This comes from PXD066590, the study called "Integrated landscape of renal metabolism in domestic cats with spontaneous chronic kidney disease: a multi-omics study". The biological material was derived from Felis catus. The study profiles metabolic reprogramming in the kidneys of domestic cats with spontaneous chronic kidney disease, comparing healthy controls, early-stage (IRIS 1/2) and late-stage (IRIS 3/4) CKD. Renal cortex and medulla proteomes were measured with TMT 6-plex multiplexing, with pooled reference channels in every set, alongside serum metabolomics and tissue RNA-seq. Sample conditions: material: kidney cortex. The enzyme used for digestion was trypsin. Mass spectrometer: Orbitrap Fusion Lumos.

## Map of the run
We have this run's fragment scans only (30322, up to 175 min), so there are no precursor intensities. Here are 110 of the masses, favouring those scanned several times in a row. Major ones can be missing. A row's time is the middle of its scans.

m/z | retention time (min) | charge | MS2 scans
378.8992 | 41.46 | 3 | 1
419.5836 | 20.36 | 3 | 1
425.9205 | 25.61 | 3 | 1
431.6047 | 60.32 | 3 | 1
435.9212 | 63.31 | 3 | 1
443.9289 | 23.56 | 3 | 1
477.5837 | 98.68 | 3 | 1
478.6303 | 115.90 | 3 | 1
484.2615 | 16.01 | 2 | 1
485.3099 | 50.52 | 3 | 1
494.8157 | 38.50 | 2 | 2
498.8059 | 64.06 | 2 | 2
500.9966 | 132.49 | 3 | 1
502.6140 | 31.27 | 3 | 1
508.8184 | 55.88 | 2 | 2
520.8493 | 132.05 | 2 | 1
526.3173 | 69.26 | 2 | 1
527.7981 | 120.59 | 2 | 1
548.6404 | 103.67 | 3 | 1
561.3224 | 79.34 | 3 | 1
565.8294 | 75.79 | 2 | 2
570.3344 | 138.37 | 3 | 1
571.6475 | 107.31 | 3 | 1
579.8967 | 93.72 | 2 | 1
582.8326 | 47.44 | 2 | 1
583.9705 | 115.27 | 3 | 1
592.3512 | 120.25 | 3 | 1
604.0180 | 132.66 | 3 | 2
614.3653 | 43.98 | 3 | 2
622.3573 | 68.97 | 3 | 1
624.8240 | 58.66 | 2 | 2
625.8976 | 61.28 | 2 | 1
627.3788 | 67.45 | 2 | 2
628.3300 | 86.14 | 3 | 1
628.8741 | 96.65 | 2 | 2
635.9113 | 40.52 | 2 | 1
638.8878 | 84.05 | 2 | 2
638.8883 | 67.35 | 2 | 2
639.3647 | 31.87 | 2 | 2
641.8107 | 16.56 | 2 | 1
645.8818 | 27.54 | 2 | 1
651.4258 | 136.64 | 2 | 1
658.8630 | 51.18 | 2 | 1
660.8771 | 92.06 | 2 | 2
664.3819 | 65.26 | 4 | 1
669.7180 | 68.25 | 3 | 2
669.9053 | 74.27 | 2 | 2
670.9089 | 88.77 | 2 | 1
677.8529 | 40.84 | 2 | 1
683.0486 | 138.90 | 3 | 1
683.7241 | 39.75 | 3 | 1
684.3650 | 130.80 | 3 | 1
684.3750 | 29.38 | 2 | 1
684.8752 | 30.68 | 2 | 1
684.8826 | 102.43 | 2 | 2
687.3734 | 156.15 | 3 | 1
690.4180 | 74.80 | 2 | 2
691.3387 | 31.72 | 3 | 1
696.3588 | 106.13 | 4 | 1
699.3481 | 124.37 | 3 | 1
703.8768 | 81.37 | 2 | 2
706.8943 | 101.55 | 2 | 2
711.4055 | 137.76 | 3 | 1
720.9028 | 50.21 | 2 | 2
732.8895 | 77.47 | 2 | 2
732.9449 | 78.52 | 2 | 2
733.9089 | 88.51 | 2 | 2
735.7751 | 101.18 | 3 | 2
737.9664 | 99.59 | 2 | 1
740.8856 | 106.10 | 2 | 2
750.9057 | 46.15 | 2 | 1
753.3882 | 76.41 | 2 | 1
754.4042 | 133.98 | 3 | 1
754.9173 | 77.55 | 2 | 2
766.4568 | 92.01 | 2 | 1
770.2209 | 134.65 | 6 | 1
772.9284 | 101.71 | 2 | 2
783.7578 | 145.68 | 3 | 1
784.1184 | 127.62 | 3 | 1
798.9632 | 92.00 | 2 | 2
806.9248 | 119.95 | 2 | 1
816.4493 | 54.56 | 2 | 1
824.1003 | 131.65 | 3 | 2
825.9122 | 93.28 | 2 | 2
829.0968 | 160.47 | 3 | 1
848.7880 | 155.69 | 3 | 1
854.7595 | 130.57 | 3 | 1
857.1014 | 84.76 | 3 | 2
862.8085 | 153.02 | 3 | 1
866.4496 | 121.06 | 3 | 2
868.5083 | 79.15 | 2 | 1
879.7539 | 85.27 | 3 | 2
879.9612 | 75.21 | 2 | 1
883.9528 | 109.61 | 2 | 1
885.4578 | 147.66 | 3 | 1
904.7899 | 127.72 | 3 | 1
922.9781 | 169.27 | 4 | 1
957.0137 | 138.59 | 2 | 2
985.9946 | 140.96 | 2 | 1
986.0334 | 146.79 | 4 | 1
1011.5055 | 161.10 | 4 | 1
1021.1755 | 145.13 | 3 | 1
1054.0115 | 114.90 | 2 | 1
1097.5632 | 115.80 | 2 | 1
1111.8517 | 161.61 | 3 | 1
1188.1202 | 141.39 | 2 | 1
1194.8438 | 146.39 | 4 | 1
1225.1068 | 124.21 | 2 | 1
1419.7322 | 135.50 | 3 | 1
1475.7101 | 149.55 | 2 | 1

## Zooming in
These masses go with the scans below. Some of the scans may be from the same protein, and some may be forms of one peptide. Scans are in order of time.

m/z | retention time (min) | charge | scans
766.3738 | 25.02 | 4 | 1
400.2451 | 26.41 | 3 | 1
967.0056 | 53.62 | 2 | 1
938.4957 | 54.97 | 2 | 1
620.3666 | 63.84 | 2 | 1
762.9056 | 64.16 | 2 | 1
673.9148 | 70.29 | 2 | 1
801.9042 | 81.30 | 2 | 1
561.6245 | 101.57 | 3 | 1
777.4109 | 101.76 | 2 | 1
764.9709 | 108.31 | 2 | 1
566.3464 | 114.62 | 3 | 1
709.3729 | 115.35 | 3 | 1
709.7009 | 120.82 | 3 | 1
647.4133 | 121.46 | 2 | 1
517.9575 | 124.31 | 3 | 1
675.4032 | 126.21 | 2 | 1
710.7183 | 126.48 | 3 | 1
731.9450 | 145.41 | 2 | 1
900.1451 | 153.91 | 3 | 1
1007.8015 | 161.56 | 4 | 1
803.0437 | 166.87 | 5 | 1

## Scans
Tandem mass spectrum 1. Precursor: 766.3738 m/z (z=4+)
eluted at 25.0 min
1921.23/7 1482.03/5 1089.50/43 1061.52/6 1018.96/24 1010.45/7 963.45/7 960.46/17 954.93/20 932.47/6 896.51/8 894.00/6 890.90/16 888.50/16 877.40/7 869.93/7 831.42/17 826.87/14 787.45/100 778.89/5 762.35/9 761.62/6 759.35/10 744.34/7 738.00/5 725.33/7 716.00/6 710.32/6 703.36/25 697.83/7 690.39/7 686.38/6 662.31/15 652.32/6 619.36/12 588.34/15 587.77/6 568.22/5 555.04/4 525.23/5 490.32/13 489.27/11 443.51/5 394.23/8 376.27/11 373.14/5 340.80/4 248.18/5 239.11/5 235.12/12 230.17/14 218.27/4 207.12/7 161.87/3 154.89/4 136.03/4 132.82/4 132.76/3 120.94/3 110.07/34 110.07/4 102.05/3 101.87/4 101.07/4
Matched peaks: 376.27 (y1 +K(+229.16)); 490.32 (y2 +N); 619.36 (y3 +E); 690.39 (y4 +A); 787.45 (y5 +P); 394.23 (y5++); 888.50 (y6 +T); 869.93 (y13++); 489.27 (b2 +(+229.16)-MQ); 588.34 (b3 +V); 703.36 (b4 +D); 831.42 (b5 +Q); 960.46 (b6 +E); 1089.50 (b7 +E); 662.31 (b9++ +PH); 697.83 (b10++ +A); 762.35 (b11++ +E); 826.87 (b12++ +E); 890.90 (b13++ +Q); 954.93 (b14++ +Q); 1018.96 (b15++ +Q); 725.33 (b16+++ +H); 1010.45 (b15-NH3++); 932.47 (a6); 1061.52 (a7); 761.62 (prec-H2O++++); 207.12 (int. PH-CO); 235.12 (int. PH); 239.11 (int. HT); 373.14 (int. DQE); 101.07 (immonium Q); 102.05 (immonium E); 110.07 (immonium H); 230.17 (intact tag)
Sequence: (+229.16)-MQVDQEEPHAEEQQQHTPAENK(+229.16) picked at isotope +1 (99%)
From: Heat shock 70 kDa protein 4 (HSPA4, A0ABI7ZTF3)

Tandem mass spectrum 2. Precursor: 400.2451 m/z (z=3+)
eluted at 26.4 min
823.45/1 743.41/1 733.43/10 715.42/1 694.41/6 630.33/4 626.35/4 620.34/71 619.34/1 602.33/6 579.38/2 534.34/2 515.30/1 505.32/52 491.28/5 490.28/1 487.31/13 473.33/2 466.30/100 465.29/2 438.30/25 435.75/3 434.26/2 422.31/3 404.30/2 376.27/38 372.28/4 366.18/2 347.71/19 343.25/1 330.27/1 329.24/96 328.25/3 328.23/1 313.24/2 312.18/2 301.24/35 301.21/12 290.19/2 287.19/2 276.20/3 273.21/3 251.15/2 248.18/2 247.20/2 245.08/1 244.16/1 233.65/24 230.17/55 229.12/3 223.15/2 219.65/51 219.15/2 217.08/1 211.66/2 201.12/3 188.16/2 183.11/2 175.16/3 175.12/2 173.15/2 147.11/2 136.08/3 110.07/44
Matched peaks: 376.27 (y1 +K(+229.16)); 505.32 (y2 +E); 301.21 (b1 +(+229.16)-A); 694.41 (b5); 823.45 (b6 +E); 487.31 (y2-H2O); 244.16 (y2-H2O++); 273.21 (a1); 230.17 (intact tag)
Sequence: (+229.16)-AAPQPEK(+229.16) (95%)
From: EMAP like 6 (EML6, A0ABI7VRG6)

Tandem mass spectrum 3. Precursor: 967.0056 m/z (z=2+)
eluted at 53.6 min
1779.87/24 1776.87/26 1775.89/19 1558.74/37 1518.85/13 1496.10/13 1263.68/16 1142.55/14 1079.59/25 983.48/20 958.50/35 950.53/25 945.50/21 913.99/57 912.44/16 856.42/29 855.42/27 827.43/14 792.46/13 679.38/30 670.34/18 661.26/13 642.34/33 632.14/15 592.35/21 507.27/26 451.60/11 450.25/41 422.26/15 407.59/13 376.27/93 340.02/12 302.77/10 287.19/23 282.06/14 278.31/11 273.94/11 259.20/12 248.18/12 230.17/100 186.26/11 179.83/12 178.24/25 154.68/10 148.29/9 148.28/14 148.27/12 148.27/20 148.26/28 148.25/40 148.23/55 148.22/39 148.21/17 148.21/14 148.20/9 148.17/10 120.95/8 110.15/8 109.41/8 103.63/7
Matched peaks: 376.27 (y1 +K(+229.16)); 592.35 (y3 +TD); 679.38 (y4 +S); 792.46 (y5 +L); 950.53 (y7 +GT); 1263.68 (y11); 287.19 (b1 +(+229.16)-G); 450.25 (b2 +Y); 507.27 (b3 +G); 670.34 (b4 +Y); 855.42 (b6 +GQ); 912.44 (b7 +G); 983.48 (b8 +A); 259.20 (a1); 422.26 (a2); 642.34 (a4); 827.43 (a6); 958.50 (prec-NH3++); 230.17 (intact tag); 856.42 (b6 isotope)
Sequence: (+229.16)-GYGYGQGAGTLSTDK(+229.16) (99%)
From: Cysteine and glycine-rich protein 1 (CSRP1, A0ABI7W8H2)

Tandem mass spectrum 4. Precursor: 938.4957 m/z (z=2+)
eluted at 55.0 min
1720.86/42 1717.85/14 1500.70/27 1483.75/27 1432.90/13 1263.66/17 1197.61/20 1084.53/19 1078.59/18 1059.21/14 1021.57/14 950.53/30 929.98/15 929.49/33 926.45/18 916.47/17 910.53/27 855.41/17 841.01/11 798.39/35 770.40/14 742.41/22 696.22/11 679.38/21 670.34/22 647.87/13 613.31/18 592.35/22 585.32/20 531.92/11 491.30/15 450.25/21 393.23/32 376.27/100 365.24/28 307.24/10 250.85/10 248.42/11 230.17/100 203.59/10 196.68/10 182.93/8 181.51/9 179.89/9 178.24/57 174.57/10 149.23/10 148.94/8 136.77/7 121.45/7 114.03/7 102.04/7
Compared with scan 3, this peptide measures about 57.02 Da lighter. The peaks in common include scan 3's y1, y3, y4, y7 and y11. Shifted by that mass: scan 3's b2 to 393.23 (b1 here), b3 to 450.25 (b2 here), b4 to 613.31 (b3 here), b6 to 798.39 (b5 here), b7 to 855.41 (b6 here).
Matched peaks: 376.27 (y1 +K(+229.16)); 491.30 (y2 +D); 592.35 (y3 +T); 679.38 (y4 +S); 950.53 (y7 +GTL); 1021.57 (y8 +A); 1078.59 (y9 +G); 1263.66 (y11 +GQ); 1483.75 (y13 +GY); 393.23 (b1 +(+229.16)-Y); 450.25 (b2 +G); 613.31 (b3 +Y); 670.34 (b4 +G); 798.39 (b5 +Q); 855.41 (b6 +G); 926.45 (b7 +A); 1084.53 (b9 +GT); 1197.61 (b10 +L); 1500.70 (b13 +STD); 365.24 (a1); 585.32 (a3); 770.40 (a5); 929.49 (prec-H2O++); 929.98 (prec-NH3++); 230.17 (intact tag)
Sequence: (+229.16)-YGYGQGAGTLSTDK(+229.16) (99%)
From: Cysteine and glycine-rich protein 1 (CSRP1, A0ABI7W8H2)

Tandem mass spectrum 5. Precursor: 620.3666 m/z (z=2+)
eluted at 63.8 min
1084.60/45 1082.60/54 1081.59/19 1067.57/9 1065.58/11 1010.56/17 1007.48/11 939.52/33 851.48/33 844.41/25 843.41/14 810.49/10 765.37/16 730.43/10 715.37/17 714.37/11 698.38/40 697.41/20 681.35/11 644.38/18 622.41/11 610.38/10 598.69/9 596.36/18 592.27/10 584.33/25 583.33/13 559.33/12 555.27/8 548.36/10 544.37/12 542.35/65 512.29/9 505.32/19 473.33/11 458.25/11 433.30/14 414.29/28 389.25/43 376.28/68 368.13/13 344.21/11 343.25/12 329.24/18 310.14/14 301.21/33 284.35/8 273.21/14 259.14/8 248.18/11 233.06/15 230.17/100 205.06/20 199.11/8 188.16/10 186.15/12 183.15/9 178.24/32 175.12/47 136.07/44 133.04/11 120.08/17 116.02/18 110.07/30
Matched peaks: 175.12 (y1 +R); 389.25 (y3 +LT); 698.38 (y6 +PPD); 939.52 (y8 +LQ); 301.21 (b1 +(+229.16)-A); 414.29 (b2 +L); 542.35 (b3 +Q); 851.48 (b6 +PPD); 259.14 (y2-NH3); 681.35 (y6-NH3); 273.21 (a1); 310.14 (int. PPD); 230.17 (intact tag)
Sequence: (+229.16)-ALQPPDLTR (98%)
From: HscB mitochondrial iron-sulfur cluster cochaperone (HSCB, A0ABI8AIE6)

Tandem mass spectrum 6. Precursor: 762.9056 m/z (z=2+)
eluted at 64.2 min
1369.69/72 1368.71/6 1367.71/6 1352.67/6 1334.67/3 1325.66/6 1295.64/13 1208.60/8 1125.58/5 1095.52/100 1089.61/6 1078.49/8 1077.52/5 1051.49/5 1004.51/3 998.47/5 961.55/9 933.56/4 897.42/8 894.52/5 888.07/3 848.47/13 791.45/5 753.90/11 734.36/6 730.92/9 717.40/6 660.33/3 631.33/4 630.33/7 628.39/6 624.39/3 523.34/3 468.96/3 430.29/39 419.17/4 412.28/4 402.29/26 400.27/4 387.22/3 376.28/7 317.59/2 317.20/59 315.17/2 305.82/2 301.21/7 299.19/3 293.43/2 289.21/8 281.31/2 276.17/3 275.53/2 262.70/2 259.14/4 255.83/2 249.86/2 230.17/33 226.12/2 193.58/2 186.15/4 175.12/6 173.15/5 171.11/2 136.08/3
Matched peaks: 175.12 (y1 +R); 276.17 (y2 +T); 734.36 (y6); 897.42 (y7 +Y); 998.47 (y8 +T); 1095.52 (y9 +P); 1208.60 (y10 +I); 317.20 (b1 +(+229.16)-S); 430.29 (b2 +I); 628.39 (b4 +PT); 791.45 (b5 +Y); 848.47 (b6 +G); 961.55 (b7 +L); 1089.61 (b8 +Q); 259.14 (y2-NH3); 419.17 (y3-NH3); 1077.52 (y9-H2O); 1078.49 (y9-NH3); 412.28 (b2-H2O); 289.21 (a1); 402.29 (a2); 933.56 (a7); 753.90 (prec-H2O++); 171.11 (int. GL); 660.33 (int. PTYGLQ); 136.08 (immonium Y); 230.17 (intact tag)
Sequence: (+229.16)-SIPTYGLQC(+57.02)TR (99%)
From: Fatty acid synthase (FASN, A0ABI7YDG3)

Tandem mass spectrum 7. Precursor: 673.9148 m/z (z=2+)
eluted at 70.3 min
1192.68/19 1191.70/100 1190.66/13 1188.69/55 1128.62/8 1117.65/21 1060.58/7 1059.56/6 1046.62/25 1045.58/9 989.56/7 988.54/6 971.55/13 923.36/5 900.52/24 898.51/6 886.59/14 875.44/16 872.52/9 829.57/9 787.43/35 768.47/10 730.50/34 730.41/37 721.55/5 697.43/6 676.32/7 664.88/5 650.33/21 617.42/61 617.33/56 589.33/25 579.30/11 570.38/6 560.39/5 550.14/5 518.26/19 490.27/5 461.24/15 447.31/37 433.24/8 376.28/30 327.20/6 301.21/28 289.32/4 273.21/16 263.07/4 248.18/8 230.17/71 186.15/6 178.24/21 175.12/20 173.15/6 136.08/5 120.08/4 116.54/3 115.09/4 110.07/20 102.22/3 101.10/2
Matched peaks: 376.28 (y1 +K(+229.16)); 447.31 (y2 +A); 560.39 (y3 +I); 617.42 (y4 +G); 730.50 (y5 +I); 829.57 (y6 +V); 886.59 (y7 +G); 1046.62 (y8 +C(+57.02)); 301.21 (b1 +(+229.16)-A); 461.24 (b2 +C(+57.02)); 518.26 (b3 +G); 617.33 (b4 +V); 730.41 (b5 +I); 787.43 (b6 +G); 900.52 (b7 +I); 971.55 (b8 +A); 273.21 (a1); 433.24 (a2); 490.27 (a3); 589.33 (a4); 872.52 (a7); 327.20 (int. GVIG); 230.17 (intact tag)
Sequence: (+229.16)-AC(+57.02)GVIGIAK(+229.16) (99%)
From: Superoxide dismutase [Cu-Zn] (A0ABI7XFM9)

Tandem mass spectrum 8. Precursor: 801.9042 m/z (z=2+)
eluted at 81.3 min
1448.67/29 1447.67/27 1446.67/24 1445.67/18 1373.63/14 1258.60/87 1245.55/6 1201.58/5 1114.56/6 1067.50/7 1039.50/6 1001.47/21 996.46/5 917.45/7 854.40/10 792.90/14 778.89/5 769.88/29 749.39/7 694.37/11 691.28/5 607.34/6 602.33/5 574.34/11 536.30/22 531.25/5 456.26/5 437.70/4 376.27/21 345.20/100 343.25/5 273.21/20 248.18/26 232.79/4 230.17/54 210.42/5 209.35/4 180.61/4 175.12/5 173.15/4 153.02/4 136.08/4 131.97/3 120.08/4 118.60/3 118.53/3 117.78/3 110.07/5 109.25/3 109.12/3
Matched peaks: 376.27 (y1 +K(+229.16)); 536.30 (y2 +C(+57.02)); 607.34 (y3 +A); 694.37 (y4 +S); 854.40 (y5 +C(+57.02)); 1001.47 (y6 +F); 1114.56 (y7 +L); 1201.58 (y8 +S); 1258.60 (y9 +G); 345.20 (b1 +(+229.16)-N(+0.98)); 602.33 (b4 +GSL); 749.39 (b5 +F); 996.46 (b7 +C(+57.02)S); 1067.50 (b8 +A); 574.34 (a4); 1039.50 (a8); 792.90 (prec-H2O++); 120.08 (immonium F); 230.17 (intact tag)
Sequence: (+229.16)-N(+0.98)GSLFC(+57.02)SAC(+57.02)K(+229.16) (99%)
From: Coronin (CORO1B, A0ABI8A6A9)

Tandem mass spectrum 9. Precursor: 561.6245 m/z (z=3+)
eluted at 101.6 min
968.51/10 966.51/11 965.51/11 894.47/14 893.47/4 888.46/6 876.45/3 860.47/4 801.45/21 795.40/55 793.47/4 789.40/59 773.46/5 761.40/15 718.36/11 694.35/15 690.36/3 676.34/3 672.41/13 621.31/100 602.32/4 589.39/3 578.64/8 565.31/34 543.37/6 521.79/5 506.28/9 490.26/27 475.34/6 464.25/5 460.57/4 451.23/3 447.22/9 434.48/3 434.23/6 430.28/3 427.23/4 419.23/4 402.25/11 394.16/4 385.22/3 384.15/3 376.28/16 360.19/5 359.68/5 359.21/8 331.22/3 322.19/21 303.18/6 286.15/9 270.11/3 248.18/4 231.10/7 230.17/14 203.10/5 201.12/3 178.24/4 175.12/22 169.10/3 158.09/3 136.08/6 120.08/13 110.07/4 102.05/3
Matched peaks: 175.12 (y1 +R); 303.18 (y2 +Q); 402.25 (y3 +V); 565.31 (y4 +Y); 694.35 (y5 +E); 795.40 (y6 +T); 894.47 (y7 +V); 965.51 (y8 +A); 359.21 (b1 +(+229.16)-E); 506.28 (b2 +F); 621.31 (b3 +D); 718.36 (b4 +P); 789.40 (b5 +A); 888.46 (b6 +V); 158.09 (y1-NH3); 286.15 (y2-NH3); 385.22 (y3-NH3); 676.34 (y5-H2O); 876.45 (y7-H2O); 331.22 (a1); 690.36 (a4); 761.40 (a5); 860.47 (a6); 169.10 (int. PA); 201.12 (int. VT); 203.10 (int. TE-CO); 231.10 (int. TE); 394.16 (int. TEY); 102.05 (immonium E); 120.08 (immonium F); 136.08 (immonium Y); 230.17 (intact tag); 966.51 (y8 isotope)
Sequence: (+229.16)-EFDPAVTEYVQR (99%)
From: Fructose-1,6-bisphosphatase 1 (FBP1, A0ABI7WF20)

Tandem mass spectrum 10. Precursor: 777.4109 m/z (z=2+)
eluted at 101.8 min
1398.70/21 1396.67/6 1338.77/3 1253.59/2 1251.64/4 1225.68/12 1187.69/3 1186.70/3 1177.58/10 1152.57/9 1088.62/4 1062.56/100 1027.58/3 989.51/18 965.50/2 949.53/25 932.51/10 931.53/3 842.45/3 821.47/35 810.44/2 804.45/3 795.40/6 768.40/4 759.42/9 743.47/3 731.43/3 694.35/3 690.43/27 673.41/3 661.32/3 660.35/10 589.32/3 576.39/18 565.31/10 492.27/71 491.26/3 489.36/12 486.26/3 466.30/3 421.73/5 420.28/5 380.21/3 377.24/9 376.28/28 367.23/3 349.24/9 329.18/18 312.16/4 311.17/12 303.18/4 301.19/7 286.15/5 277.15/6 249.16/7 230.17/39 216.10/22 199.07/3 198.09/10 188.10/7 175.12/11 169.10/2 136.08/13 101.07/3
Against scan 9, the neutral mass is about 129.04 Da lighter. Shared peaks include scan 9's y1, y2, y4, y5, y6 and y8. Shifted by that mass: scan 9's b2 to 377.24 (b1 here), b3 to 492.27 (b2 here), b4 to 589.32 (b3 here), b5 to 660.35 (b4 here), b6 to 759.42 (b5 here).
Matched peaks: 175.12 (y1 +R); 303.18 (y2 +Q); 565.31 (y4 +YV); 694.35 (y5 +E); 795.40 (y6 +T); 965.50 (y8 +AV); 1062.56 (y9 +P); 1177.58 (y10 +D); 377.24 (b1 +(+229.16)-F); 492.27 (b2 +D); 589.32 (b3 +P); 660.35 (b4 +A); 759.42 (b5 +V); 989.51 (b7 +TE); 1152.57 (b8 +Y); 1251.64 (b9 +V); 286.15 (y2-NH3); 842.45 (b6-H2O); 349.24 (a1); 731.43 (a5); 768.40 (prec-H2O++); 169.10 (int. PA); 661.32 (int. PAVTEY); 101.07 (immonium Q); 136.08 (immonium Y); 230.17 (intact tag)
Sequence: (+229.16)-FDPAVTEYVQR (99%)
From: Fructose-1,6-bisphosphatase 1 (FBP1, A0ABI7WF20)

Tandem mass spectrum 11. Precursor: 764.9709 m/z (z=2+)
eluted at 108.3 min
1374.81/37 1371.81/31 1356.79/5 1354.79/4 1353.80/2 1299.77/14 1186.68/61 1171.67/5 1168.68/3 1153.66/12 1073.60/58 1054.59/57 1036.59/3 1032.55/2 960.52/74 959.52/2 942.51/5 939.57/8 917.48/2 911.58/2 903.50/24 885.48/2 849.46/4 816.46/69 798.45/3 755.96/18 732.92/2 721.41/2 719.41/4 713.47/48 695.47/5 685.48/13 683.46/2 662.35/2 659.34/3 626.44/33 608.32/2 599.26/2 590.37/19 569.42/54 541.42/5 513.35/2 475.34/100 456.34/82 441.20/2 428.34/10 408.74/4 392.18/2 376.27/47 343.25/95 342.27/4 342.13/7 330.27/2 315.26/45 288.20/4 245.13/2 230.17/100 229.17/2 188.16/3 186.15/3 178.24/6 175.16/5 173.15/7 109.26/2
Matched peaks: 376.27 (y1 +K(+229.16)); 475.34 (y2 +V); 590.37 (y3 +D); 719.41 (y4 +E); 816.46 (y5 +P); 408.74 (y5++); 903.50 (y6 +S); 960.52 (y7 +G); 1073.60 (y8 +L); 1186.68 (y9 +I); 343.25 (b1 +(+229.16)-I); 456.34 (b2 +I); 569.42 (b3 +L); 626.44 (b4 +G); 713.47 (b5 +S); 939.57 (b7 +PE); 1054.59 (b8 +D); 1153.66 (b9 +V); 798.45 (y5-H2O); 885.48 (y6-H2O); 942.51 (y7-H2O); 1168.68 (y9-H2O); 695.47 (b5-H2O); 1036.59 (b8-H2O); 315.26 (a1); 428.34 (a2); 541.42 (a3); 685.48 (a5); 911.58 (a7); 755.96 (prec-H2O++); 342.13 (int. PED); 441.20 (int. PEDV); 230.17 (intact tag)
Sequence: (+229.16)-IILGSPEDVK(+229.16) (99%)
From: Fructose-1,6-bisphosphatase 1 (FBP1, A0ABI7WF20)

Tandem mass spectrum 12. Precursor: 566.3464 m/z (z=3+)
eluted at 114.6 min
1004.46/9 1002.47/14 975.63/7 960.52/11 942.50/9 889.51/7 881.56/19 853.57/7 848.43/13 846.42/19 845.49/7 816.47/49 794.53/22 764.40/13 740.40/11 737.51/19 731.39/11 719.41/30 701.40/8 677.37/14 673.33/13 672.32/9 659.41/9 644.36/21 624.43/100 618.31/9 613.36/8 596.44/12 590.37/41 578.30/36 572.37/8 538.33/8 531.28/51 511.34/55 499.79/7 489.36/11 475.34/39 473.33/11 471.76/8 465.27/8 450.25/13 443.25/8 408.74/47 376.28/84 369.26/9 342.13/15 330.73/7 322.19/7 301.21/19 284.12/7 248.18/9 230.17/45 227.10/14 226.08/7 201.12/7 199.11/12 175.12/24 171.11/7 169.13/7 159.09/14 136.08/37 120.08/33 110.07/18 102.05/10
Against scan 11, the neutral mass is about 168.09 Da heavier. The peaks in common include that scan's y1, y2, y3, y4, y5, y5++ and y7. Moved by the same mass: scan 11's b1 to 511.34 (b3 here), b2 to 624.43 (b4 here), b3 to 737.51 (b5 here), b4 to 794.53 (b6 here), b5 to 881.56 (b7 here).
Matched peaks: 376.28 (y1 +K(+229.16)); 475.34 (y2 +V); 590.37 (y3 +D); 719.41 (y4 +E); 816.47 (y5 +P); 408.74 (y5++); 960.52 (y7 +GS); 301.21 (b1 +(+229.16)-A); 511.34 (b3 +PI); 624.43 (b4 +I); 737.51 (b5 +L); 794.53 (b6 +G); 881.56 (b7 +S); 572.37 (y3-H2O); 701.40 (y4-H2O); 443.25 (y6-H2O++); 942.50 (y7-H2O); 471.76 (y7-H2O++); 596.44 (a4); 853.57 (a7); 171.11 (int. LG); 199.11 (int. PE-CO); 227.10 (int. PE); 342.13 (int. PED); 102.05 (immonium E); 230.17 (intact tag)
Sequence: (+229.16)-APIILGSPEDVK(+229.16) (99%)
From: Fructose-1,6-bisphosphatase 1 (FBP1, A0ABI7WF20)

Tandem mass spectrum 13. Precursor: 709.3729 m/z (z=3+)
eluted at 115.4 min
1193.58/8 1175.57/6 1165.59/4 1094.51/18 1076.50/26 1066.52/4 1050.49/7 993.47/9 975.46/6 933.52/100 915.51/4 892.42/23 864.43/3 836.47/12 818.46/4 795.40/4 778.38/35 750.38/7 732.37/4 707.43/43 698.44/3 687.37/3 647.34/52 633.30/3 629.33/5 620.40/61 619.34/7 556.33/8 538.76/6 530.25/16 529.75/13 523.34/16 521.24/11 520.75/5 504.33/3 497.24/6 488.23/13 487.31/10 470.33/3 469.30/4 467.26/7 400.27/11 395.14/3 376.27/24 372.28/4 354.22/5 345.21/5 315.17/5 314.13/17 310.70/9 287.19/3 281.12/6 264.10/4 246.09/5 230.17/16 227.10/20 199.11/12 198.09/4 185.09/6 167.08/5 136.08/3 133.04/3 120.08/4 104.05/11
Matched peaks: 376.27 (y1 +K(+229.16)); 523.34 (y2 +F); 620.40 (y3 +P); 310.70 (y3++); 707.43 (y4 +S); 354.22 (y4++); 836.47 (y5 +E); 933.52 (y6 +P); 467.26 (y6++); 287.19 (b1 +(+229.16)-G); 400.27 (b2 +I); 487.31 (b3 +S); 647.34 (b4 +C(+57.02)); 778.38 (b5 +M); 892.42 (b6 +N); 993.47 (b7 +T); 1094.51 (b8 +T); 1193.58 (b9 +V); 345.21 (y4-H2O++); 818.46 (y5-H2O); 915.51 (y6-H2O); 469.30 (b3-H2O); 629.33 (b4-H2O); 975.46 (b7-H2O); 1076.50 (b8-H2O); 1175.57 (b9-H2O); 372.28 (a2); 619.34 (a4); 750.38 (a5); 864.43 (a6); 1066.52 (a8); 1165.59 (a9); 167.08 (int. SP-H2O); 185.09 (int. SP); 199.11 (int. PE-CO); 227.10 (int. PE); 246.09 (int. MN); 314.13 (int. PES); 104.05 (immonium M); 120.08 (immonium F); 133.04 (immonium C(cam)); 230.17 (intact tag)
Sequence: (+229.16)-GISC(+57.02)MNTTVPESPFK(+229.16) (99%)
From: inorganic diphosphatase (PPA1, A0ABI7YW96)

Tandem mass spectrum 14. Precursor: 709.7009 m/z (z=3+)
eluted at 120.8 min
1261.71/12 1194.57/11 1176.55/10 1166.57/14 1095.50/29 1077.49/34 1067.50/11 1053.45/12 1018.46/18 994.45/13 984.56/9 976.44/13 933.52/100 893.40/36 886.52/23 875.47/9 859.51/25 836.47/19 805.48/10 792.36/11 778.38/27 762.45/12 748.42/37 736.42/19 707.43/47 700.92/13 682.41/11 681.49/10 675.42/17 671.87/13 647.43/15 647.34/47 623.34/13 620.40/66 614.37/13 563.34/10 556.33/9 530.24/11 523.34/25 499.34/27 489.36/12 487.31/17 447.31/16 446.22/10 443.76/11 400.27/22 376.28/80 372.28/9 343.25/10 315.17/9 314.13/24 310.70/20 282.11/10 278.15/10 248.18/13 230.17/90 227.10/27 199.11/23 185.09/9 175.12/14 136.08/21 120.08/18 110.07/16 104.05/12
Against scan 13, this peptide measures about 0.98 Da heavier. Shared peaks include that scan's b5, y1, y2, y3, y3++, y4, y5 and y6. Shifted by that mass: scan 13's b6 to 893.40, b7 to 994.45, b8 to 1095.50, b9 to 1194.57.
Matched peaks: 376.28 (y1 +K(+229.16)); 523.34 (y2 +F); 620.40 (y3 +P); 310.70 (y3++); 707.43 (y4 +S); 836.47 (y5 +E); 933.52 (y6 +P); 400.27 (b2 +(+229.16)-GI); 487.31 (b3 +S); 647.34 (b4 +C(+57.02)); 778.38 (b5 +M); 893.40 (b6 +N(+0.98)); 994.45 (b7 +T); 1095.50 (b8 +T); 1194.57 (b9 +V); 976.44 (b7-H2O); 1077.49 (b8-H2O); 1176.55 (b9-H2O); 372.28 (a2); 1067.50 (a8); 1166.57 (a9); 185.09 (int. SP); 199.11 (int. PE-CO); 227.10 (int. PE); 314.13 (int. PES); 104.05 (immonium M); 120.08 (immonium F); 230.17 (intact tag)
Sequence: (+229.16)-GISC(+57.02)MN(+0.98)TTVPESPFK(+229.16) (99%)
From: inorganic diphosphatase (PPA1, A0ABI7YW96)

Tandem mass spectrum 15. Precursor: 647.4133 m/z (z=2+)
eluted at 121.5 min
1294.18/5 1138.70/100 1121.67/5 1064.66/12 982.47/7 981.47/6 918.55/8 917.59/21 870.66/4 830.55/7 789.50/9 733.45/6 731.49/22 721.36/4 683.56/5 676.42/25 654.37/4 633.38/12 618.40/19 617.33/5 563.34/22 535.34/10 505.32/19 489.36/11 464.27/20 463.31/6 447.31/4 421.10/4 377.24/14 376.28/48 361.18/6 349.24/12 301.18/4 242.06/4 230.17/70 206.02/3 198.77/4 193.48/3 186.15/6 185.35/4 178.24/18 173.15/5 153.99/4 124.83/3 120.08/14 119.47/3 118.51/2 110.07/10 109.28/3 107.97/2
Matched peaks: 376.28 (y1 +K(+229.16)); 505.32 (y2 +E); 618.40 (y3 +I); 731.49 (y4 +L); 563.34 (b3 +(+229.16)-VFS); 676.42 (b4 +L); 789.50 (b5 +I); 918.55 (b6 +E); 535.34 (a3); 120.08 (immonium F); 230.17 (intact tag)
Sequence: (+229.16)-VFSLIEK(+229.16) (40%); or (+229.16)-VFSLLEK(+229.16) (40%); or (+229.16)-FVSLIEK(+229.16) (15%)
From: WD repeat domain 19 (WDR19, A0ABI7Z9H6)

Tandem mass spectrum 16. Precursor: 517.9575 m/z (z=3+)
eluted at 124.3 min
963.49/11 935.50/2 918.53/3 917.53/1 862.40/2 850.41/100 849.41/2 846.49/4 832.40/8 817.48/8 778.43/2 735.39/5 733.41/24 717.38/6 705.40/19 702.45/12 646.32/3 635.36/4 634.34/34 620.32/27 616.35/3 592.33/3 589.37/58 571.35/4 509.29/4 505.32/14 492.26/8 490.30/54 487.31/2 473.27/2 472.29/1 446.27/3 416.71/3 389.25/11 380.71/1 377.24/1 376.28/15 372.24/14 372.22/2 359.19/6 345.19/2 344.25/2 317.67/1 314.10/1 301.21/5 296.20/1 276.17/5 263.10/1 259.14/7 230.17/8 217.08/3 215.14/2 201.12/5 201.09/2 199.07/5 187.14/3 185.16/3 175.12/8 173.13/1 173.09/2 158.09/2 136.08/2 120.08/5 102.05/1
Matched peaks: 175.12 (y1 +R); 276.17 (y2 +T); 389.25 (y3 +L); 490.30 (y4 +T); 589.37 (y5 +V); 702.45 (y6 +I); 817.48 (y7 +D); 918.53 (y8 +T); 301.21 (b1 +(+229.16)-A); 372.24 (b2 +A); 634.34 (b4 +FD); 735.39 (b5 +T); 850.41 (b6 +D); 963.49 (b7 +I); 158.09 (y1-NH3); 259.14 (y2-NH3); 372.22 (y3-NH3); 472.29 (y4-H2O); 473.27 (y4-NH3); 571.35 (y5-H2O); 717.38 (b5-H2O); 832.40 (b6-H2O); 344.25 (a2); 935.50 (a7); 173.13 (int. VT-CO); 187.14 (int. TL-CO); 199.07 (int. DT-H2O); 201.12 (int. VT); 215.14 (int. TL); 217.08 (int. DT); 263.10 (int. FD); 120.08 (immonium F); 230.17 (intact tag)
Sequence: (+229.16)-AAFDTDIVTLTR (99%)
From: Fructose-1,6-bisphosphatase 1 (FBP1, A0ABI7WF20)
Likely co-fragmented peptide: (+229.16)-FDQLLAEEK(+229.16) (3+, m/z 517.63): 376.28 (y1); 492.26 (b2); 505.32 (y2); 620.32 (b3); 705.40 (y4); 733.41 (b4); 846.49 (b5); 917.53 (b6)

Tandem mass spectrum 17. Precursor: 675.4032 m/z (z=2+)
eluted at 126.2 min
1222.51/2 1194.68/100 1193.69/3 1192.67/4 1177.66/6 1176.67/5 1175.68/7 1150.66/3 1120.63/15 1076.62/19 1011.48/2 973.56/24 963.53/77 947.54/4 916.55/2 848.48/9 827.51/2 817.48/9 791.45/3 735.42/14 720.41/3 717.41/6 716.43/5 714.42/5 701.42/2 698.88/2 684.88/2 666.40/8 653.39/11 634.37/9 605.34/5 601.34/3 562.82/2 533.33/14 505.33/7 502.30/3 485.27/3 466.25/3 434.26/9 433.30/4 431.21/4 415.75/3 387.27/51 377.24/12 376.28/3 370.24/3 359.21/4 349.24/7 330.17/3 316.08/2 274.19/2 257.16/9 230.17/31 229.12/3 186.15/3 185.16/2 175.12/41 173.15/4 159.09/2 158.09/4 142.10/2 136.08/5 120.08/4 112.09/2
Matched peaks: 175.12 (y1 +R); 274.19 (y2 +V); 387.27 (y3 +I); 502.30 (y4 +D); 716.43 (y6 +TL); 817.48 (y7 +T); 916.55 (y8 +V); 973.56 (y9 +G); 377.24 (b1 +(+229.16)-F); 434.26 (b2 +G); 533.33 (b3 +V); 634.37 (b4 +T); 735.42 (b5 +T); 963.53 (b7 +LD); 1076.62 (b8 +I); 1175.68 (b9 +V); 158.09 (y1-NH3); 257.16 (y2-NH3); 370.24 (y3-NH3); 485.27 (y4-NH3); 717.41 (b5-H2O); 349.24 (a1); 505.33 (a3); 666.40 (prec-H2O++); 229.12 (int. LD); 330.17 (int. TLD); 431.21 (int. TTLD); 112.09 (immonium R-NH3); 120.08 (immonium F); 230.17 (intact tag); 1176.67 (b9 isotope)
Sequence: (+229.16)-FGVTTLDIVR (99%)
From: Malate dehydrogenase, mitochondrial (MDH2, K0J107)

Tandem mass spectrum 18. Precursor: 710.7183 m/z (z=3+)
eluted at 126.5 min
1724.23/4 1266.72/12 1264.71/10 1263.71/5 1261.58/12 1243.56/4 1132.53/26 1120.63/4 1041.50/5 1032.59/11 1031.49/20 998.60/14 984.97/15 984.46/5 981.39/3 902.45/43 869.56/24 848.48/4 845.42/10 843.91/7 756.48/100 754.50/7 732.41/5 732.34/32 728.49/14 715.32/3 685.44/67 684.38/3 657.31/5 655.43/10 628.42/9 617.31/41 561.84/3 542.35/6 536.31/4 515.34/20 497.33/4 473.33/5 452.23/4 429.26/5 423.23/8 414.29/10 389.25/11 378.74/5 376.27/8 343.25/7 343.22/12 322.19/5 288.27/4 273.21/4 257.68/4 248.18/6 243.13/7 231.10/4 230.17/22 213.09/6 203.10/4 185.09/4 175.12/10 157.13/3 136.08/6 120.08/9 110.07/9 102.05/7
Matched peaks: 175.12 (y1 +R); 322.19 (y2 +F); 423.23 (y3 +T); 617.31 (y5 +GH); 732.34 (y6 +D); 845.42 (y7 +I); 902.45 (y8 +G); 1031.49 (y9 +E); 1132.53 (y10 +T); 1261.58 (y11 +E); 343.25 (b1 +(+229.16)-L); 414.29 (b2 +A); 515.34 (b3 +T); 628.42 (b4 +L); 685.44 (b5 +G); 756.48 (b6 +A); 869.56 (b7 +L); 998.60 (b8 +E); 715.32 (y6-NH3); 1243.56 (y11-H2O); 497.33 (b3-H2O); 728.49 (a6); 203.10 (int. ET-CO); 213.09 (int. ET-H2O); 231.10 (int. ET); 243.13 (int. LE); 102.05 (immonium E); 110.07 (immonium H); 120.08 (immonium F); 230.17 (intact tag)
Sequence: (+229.16)-LATLGALETEGIDGHTFR (99%)
From: nucleoside diphosphate phosphatase (ENTPD5, A0ABI8A8Q8)

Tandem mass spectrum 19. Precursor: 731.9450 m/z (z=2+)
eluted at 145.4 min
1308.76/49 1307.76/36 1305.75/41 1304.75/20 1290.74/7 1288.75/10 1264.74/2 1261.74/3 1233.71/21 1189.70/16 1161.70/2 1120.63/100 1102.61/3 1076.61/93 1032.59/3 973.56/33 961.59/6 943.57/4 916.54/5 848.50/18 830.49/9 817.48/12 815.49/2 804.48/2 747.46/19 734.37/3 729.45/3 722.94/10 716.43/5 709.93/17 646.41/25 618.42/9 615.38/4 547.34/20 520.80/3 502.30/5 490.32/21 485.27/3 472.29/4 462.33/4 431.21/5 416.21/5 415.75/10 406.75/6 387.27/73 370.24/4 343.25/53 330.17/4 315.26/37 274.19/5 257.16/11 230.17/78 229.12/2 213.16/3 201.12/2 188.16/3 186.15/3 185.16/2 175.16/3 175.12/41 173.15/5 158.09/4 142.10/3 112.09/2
Against scan 17, the neutral mass is about 113.08 Da heavier. Recurring here: scan 17's y1, y2, y3, y4, y6, y7, y8 and y9. Moved by the same mass: scan 17's b1 to 490.32 (b2 here), b2 to 547.34 (b3 here), b3 to 646.41 (b4 here), b4 to 747.46 (b5 here), b5 to 848.50 (b6 here).
Matched peaks: 175.12 (y1 +R); 274.19 (y2 +V); 387.27 (y3 +I); 502.30 (y4 +D); 615.38 (y5 +L); 716.43 (y6 +T); 817.48 (y7 +T); 916.54 (y8 +V); 973.56 (y9 +G); 1120.63 (y10 +F); 343.25 (b1 +(+229.16)-I); 490.32 (b2 +F); 547.34 (b3 +G); 646.41 (b4 +V); 747.46 (b5 +T); 848.50 (b6 +T); 961.59 (b7 +L); 1076.61 (b8 +D); 1189.70 (b9 +I); 158.09 (y1-NH3); 257.16 (y2-NH3); 370.24 (y3-NH3); 485.27 (y4-NH3); 1102.61 (y10-H2O); 729.45 (b5-H2O); 830.49 (b6-H2O); 943.57 (b7-H2O); 315.26 (a1); 462.33 (a2); 618.42 (a4); 1161.70 (a9); 722.94 (prec-H2O++); 185.16 (int. IV-CO); 201.12 (int. VT); 213.16 (int. IV); 229.12 (int. LD); 330.17 (int. TLD); 431.21 (int. TTLD); 112.09 (immonium R-NH3); 230.17 (intact tag)
Sequence: (+229.16)-IFGVTTLDIVR (99%)
From: Malate dehydrogenase, mitochondrial (MDH2, K0J107)

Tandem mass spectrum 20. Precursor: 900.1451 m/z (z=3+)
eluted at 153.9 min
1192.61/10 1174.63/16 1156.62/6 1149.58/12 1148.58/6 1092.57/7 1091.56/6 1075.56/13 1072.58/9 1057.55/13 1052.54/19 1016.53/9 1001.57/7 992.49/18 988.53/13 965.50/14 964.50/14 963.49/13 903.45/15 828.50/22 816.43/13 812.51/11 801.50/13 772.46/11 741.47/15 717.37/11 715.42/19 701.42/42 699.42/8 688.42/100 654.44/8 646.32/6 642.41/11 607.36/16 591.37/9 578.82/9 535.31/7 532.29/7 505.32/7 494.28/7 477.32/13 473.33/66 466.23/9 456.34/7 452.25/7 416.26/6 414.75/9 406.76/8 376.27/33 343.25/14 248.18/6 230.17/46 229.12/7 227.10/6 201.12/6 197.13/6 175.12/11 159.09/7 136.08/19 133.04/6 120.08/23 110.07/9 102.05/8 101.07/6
Matched peaks: 376.27 (y1 +K(+229.16)); 477.32 (y2 +T); 591.37 (y3 +N); 688.42 (y4 +P); 801.50 (y5 +I); 343.25 (b1 +(+229.16)-L); 715.42 (b5); 828.50 (b6 +L); 988.53 (b7 +C(+57.02)); 1075.56 (b8 +S); 1174.63 (b9 +V); 1057.55 (b8-H2O); 1156.62 (b9-H2O); 102.05 (immonium E); 120.08 (immonium F); 133.04 (immonium C(cam)); 230.17 (intact tag)
Sequence: (+229.16)-LDSLGLC(+57.02)SVSC(+57.02)SLEFIPNTK(+229.16) (99%)
From: Translational activator of cytochrome c oxidase I (TACO1, A0ABI7X8F8)

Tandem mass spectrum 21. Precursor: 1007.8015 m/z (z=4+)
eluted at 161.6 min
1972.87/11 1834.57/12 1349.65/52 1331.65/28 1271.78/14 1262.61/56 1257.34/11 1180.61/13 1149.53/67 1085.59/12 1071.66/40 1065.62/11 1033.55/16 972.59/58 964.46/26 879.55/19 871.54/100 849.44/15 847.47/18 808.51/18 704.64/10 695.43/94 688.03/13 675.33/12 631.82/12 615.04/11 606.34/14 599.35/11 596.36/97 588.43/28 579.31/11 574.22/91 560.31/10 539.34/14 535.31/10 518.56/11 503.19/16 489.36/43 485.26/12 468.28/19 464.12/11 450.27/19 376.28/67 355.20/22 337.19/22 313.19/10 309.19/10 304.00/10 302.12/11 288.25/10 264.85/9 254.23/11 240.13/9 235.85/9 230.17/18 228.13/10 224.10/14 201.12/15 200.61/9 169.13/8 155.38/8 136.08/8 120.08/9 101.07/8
Matched peaks: 376.28 (y1 +K(+229.16)); 489.36 (y2 +I); 588.43 (y3 +V); 871.54 (y6 +PAD); 972.59 (y7 +T); 1071.66 (y8 +V); 1271.78 (y10 +SL); 535.31 (b3 +(+229.16)-ASF); 606.34 (b4 +A); 849.44 (b6 +NE); 964.46 (b7 +D); 1149.53 (b9 +GQ); 1262.61 (b10 +I); 1349.65 (b11 +S); 1331.65 (b11-H2O); 201.12 (int. IS); 240.13 (int. PAA); 302.12 (int. GM(+15.99)P); 313.19 (int. LAGA); 355.20 (int. ISPG); 468.28 (int. PGSLL); 101.07 (immonium Q); 120.08 (immonium F); 230.17 (intact tag)
Sequence: (+229.16)-ASFANEDGQISPGSLLLAGAIAGM(+15.99)PAASLVTPADVIK(+229.16) picked at isotope +1 (80%); or (+229.16)-ASFANEDGQISP(+15.99)GSLLLAGAIAGMPAASLVTPADVIK(+229.16) picked at isotope +1 (5%)
From: EF-hand domain-containing protein (SLC25A13, A0ABI7WB65)

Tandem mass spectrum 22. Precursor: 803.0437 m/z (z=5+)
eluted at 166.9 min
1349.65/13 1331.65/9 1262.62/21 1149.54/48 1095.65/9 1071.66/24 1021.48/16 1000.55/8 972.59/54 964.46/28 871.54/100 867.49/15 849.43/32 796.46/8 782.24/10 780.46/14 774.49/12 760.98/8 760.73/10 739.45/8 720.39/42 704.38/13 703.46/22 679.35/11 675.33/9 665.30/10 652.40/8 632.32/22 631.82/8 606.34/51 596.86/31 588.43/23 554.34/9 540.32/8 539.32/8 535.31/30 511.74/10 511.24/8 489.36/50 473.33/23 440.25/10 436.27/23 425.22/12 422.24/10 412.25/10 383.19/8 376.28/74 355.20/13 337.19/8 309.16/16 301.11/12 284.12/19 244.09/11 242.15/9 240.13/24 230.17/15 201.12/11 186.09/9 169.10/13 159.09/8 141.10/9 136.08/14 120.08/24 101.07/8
Matched peaks: 376.28 (y1 +K(+229.16)); 489.36 (y2 +I); 588.43 (y3 +V); 703.46 (y4 +D); 774.49 (y5 +A); 871.54 (y6 +P); 436.27 (y6++); 972.59 (y7 +T); 1071.66 (y8 +V); 535.31 (b3 +(+229.16)-ASF); 606.34 (b4 +A); 720.39 (b5 +N); 849.43 (b6 +E); 964.46 (b7 +D); 1021.48 (b8 +G); 1149.54 (b9 +Q); 1262.62 (b10 +I); 1349.65 (b11 +S); 1331.65 (b11-H2O); 141.10 (int. PA-CO); 169.10 (int. PA); 186.09 (int. AN); 201.12 (int. IS); 240.13 (int. PAA); 242.15 (int. QI); 244.09 (int. NE); 284.12 (int. PAD); 301.11 (int. DGQ); 355.20 (int. ISPG); 383.19 (int. PADV); 440.25 (int. PAASL); 539.32 (int. PAASLV); 101.07 (immonium Q); 120.08 (immonium F); 230.17 (intact tag)
Sequence: (+229.16)-ASFANEDGQISPGSLLLAGAIAGMPAASLVTPADVIK(+229.16) (90%)
From: EF-hand domain-containing protein (SLC25A13, A0ABI7WB65)

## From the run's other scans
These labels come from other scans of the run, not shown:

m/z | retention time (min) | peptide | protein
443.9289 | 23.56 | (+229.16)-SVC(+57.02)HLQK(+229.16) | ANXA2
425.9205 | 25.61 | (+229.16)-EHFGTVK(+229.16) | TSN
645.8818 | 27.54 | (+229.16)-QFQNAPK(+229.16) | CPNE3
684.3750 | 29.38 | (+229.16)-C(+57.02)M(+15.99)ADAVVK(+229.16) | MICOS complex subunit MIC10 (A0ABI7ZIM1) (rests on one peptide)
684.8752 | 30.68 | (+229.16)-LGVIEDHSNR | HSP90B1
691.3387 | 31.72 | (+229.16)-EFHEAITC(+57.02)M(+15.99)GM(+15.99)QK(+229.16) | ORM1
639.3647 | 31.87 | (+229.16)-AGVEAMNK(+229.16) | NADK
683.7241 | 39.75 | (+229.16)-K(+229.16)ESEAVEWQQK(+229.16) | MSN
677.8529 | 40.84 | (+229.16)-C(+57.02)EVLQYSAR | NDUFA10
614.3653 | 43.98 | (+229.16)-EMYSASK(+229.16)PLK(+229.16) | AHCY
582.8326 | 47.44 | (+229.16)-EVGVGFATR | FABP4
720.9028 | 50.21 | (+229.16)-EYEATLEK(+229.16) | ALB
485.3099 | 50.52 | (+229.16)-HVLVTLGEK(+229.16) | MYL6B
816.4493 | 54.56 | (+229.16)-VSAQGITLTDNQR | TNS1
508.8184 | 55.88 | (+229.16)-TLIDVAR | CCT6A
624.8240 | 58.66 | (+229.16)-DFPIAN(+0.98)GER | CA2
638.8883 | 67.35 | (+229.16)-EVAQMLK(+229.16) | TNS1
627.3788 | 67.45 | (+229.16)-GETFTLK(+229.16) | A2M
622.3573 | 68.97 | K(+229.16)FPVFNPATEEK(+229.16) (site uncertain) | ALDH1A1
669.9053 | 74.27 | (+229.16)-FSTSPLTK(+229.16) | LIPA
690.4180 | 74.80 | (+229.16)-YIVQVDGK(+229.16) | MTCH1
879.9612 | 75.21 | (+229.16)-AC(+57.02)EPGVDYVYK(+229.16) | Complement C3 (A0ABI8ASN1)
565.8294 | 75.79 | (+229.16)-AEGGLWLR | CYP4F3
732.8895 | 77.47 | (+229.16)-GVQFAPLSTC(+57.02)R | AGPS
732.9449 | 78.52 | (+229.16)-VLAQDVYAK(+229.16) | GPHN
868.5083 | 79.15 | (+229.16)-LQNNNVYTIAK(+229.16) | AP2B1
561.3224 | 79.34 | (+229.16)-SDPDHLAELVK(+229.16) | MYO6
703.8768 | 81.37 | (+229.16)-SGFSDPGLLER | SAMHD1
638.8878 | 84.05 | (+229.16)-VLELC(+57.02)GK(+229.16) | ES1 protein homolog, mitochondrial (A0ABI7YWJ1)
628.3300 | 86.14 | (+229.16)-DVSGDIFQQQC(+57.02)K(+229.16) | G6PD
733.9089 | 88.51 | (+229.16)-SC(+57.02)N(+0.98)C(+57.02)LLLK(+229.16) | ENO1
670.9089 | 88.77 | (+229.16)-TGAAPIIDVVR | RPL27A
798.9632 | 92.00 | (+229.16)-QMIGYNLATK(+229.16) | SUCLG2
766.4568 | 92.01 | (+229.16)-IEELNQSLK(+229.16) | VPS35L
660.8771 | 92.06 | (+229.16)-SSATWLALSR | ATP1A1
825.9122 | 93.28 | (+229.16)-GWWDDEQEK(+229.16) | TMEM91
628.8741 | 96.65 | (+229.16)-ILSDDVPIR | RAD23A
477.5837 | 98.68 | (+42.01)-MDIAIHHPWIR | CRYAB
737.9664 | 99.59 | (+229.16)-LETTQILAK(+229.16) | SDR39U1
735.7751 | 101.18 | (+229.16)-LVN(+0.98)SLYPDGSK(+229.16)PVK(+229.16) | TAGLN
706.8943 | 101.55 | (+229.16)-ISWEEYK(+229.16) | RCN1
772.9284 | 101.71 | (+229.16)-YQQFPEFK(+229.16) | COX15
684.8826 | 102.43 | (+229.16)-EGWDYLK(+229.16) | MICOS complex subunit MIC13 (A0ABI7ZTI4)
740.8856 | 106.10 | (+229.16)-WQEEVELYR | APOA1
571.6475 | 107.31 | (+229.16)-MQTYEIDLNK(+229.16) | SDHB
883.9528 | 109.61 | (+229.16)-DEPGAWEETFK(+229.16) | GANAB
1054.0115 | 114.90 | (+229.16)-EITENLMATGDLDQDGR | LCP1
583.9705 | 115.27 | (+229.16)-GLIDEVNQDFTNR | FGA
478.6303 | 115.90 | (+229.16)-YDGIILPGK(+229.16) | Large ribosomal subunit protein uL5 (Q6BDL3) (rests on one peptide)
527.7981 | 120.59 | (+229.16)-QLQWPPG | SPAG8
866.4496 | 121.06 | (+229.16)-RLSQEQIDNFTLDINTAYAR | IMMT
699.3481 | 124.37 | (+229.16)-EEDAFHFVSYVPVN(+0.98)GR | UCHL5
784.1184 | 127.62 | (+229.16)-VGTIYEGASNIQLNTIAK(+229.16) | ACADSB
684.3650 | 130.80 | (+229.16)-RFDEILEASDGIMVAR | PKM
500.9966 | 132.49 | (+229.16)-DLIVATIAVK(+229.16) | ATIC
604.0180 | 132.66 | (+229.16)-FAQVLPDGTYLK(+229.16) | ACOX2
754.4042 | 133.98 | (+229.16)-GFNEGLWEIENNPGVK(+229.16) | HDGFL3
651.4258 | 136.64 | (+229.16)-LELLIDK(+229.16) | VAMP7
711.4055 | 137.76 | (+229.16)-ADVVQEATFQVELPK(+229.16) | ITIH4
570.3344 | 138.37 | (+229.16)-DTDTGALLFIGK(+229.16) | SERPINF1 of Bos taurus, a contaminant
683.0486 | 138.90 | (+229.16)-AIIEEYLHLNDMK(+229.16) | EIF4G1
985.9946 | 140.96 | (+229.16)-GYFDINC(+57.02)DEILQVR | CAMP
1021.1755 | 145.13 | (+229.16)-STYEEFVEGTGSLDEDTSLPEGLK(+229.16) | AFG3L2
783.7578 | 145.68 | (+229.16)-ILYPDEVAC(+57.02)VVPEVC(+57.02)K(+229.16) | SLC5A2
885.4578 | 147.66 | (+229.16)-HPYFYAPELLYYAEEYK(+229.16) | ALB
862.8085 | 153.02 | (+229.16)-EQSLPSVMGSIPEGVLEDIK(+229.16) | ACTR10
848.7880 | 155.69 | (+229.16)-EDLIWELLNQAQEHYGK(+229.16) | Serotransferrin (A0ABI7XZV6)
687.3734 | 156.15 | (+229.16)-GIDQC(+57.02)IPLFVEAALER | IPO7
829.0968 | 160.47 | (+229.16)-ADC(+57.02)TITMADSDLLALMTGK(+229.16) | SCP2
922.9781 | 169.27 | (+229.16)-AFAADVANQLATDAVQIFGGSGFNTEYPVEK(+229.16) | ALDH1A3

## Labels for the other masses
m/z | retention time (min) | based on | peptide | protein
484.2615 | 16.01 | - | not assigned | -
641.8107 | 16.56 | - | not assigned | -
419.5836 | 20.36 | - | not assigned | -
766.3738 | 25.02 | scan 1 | (+229.16)-MQVDQEEPHAEEQQQHTPAENK(+229.16) picked at isotope +1 | HSPA4
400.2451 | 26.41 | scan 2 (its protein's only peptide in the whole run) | (+229.16)-AAPQPEK(+229.16) | EML6 (rests on one peptide)
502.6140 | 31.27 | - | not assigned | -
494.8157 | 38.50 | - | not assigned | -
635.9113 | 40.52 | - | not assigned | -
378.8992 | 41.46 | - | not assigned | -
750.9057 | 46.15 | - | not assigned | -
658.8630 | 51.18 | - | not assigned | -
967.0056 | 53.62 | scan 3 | (+229.16)-GYGYGQGAGTLSTDK(+229.16) | CSRP1
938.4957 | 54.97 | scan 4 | (+229.16)-YGYGQGAGTLSTDK(+229.16) | CSRP1
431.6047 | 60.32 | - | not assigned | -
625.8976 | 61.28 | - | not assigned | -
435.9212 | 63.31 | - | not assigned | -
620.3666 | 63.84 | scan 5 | (+229.16)-ALQPPDLTR | HSCB
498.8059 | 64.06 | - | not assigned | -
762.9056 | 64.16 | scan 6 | (+229.16)-SIPTYGLQC(+57.02)TR | FASN
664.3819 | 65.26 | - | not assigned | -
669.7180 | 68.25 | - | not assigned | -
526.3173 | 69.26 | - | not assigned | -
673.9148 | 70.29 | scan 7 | (+229.16)-AC(+57.02)GVIGIAK(+229.16) | Superoxide dismutase [Cu-Zn] (A0ABI7XFM9)
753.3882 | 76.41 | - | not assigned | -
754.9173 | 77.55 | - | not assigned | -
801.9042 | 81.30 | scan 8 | (+229.16)-N(+0.98)GSLFC(+57.02)SAC(+57.02)K(+229.16) | CORO1B
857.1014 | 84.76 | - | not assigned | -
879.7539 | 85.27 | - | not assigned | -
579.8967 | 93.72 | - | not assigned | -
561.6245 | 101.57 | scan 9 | (+229.16)-EFDPAVTEYVQR | FBP1
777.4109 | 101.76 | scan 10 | (+229.16)-FDPAVTEYVQR | FBP1
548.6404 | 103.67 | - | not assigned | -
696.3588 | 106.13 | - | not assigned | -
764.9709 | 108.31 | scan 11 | (+229.16)-IILGSPEDVK(+229.16) | FBP1
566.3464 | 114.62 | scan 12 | (+229.16)-APIILGSPEDVK(+229.16) | FBP1
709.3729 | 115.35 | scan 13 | (+229.16)-GISC(+57.02)MNTTVPESPFK(+229.16) | PPA1
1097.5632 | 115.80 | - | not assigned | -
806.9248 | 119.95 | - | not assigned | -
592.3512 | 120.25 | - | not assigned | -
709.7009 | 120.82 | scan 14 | (+229.16)-GISC(+57.02)MN(+0.98)TTVPESPFK(+229.16) | PPA1
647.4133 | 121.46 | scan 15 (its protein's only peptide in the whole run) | (+229.16)-VFSLIEK(+229.16) (I or L uncertain) | WDR19 (rests on one peptide)
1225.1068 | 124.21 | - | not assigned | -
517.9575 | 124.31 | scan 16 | (+229.16)-AAFDTDIVTLTR | FBP1
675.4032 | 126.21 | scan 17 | (+229.16)-FGVTTLDIVR | MDH2
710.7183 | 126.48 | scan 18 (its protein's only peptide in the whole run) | (+229.16)-LATLGALETEGIDGHTFR | ENTPD5 (rests on one peptide)
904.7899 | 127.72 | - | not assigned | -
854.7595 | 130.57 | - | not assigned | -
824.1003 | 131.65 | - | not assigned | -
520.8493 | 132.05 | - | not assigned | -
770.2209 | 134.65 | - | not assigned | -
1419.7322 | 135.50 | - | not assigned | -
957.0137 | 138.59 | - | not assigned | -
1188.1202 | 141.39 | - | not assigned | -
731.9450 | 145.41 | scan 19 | (+229.16)-IFGVTTLDIVR | MDH2
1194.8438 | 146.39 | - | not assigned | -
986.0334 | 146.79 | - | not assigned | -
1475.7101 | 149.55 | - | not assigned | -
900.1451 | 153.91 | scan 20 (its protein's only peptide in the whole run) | (+229.16)-LDSLGLC(+57.02)SVSC(+57.02)SLEFIPNTK(+229.16) | TACO1 (rests on one peptide)
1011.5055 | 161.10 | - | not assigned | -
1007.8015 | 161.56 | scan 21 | (+229.16)-ASFANEDGQISPGSLLLAGAIAGM(+15.99)PAASLVTPADVIK(+229.16) picked at isotope +1 (site uncertain) | SLC25A13
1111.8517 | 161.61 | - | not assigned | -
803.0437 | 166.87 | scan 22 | (+229.16)-ASFANEDGQISPGSLLLAGAIAGMPAASLVTPADVIK(+229.16) | SLC25A13

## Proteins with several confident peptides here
- Scans 3 and 4: 2 peptides of Cysteine and glycine-rich protein 1 (CSRP1, A0ABI7W8H2). These scans cover residues 124-138 of its 247 residues.
- Scans 9, 10, 11, 12 and 16: 5 peptides of Fructose-1,6-bisphosphatase 1 (FBP1, A0ABI7WF20). These scans cover residues 5-16, 219-230 and 315-326 of its 338 residues.
- Scans 17 and 19: 2 peptides of Malate dehydrogenase, mitochondrial (MDH2, K0J107). These scans cover residues 166-176 of its 338 residues.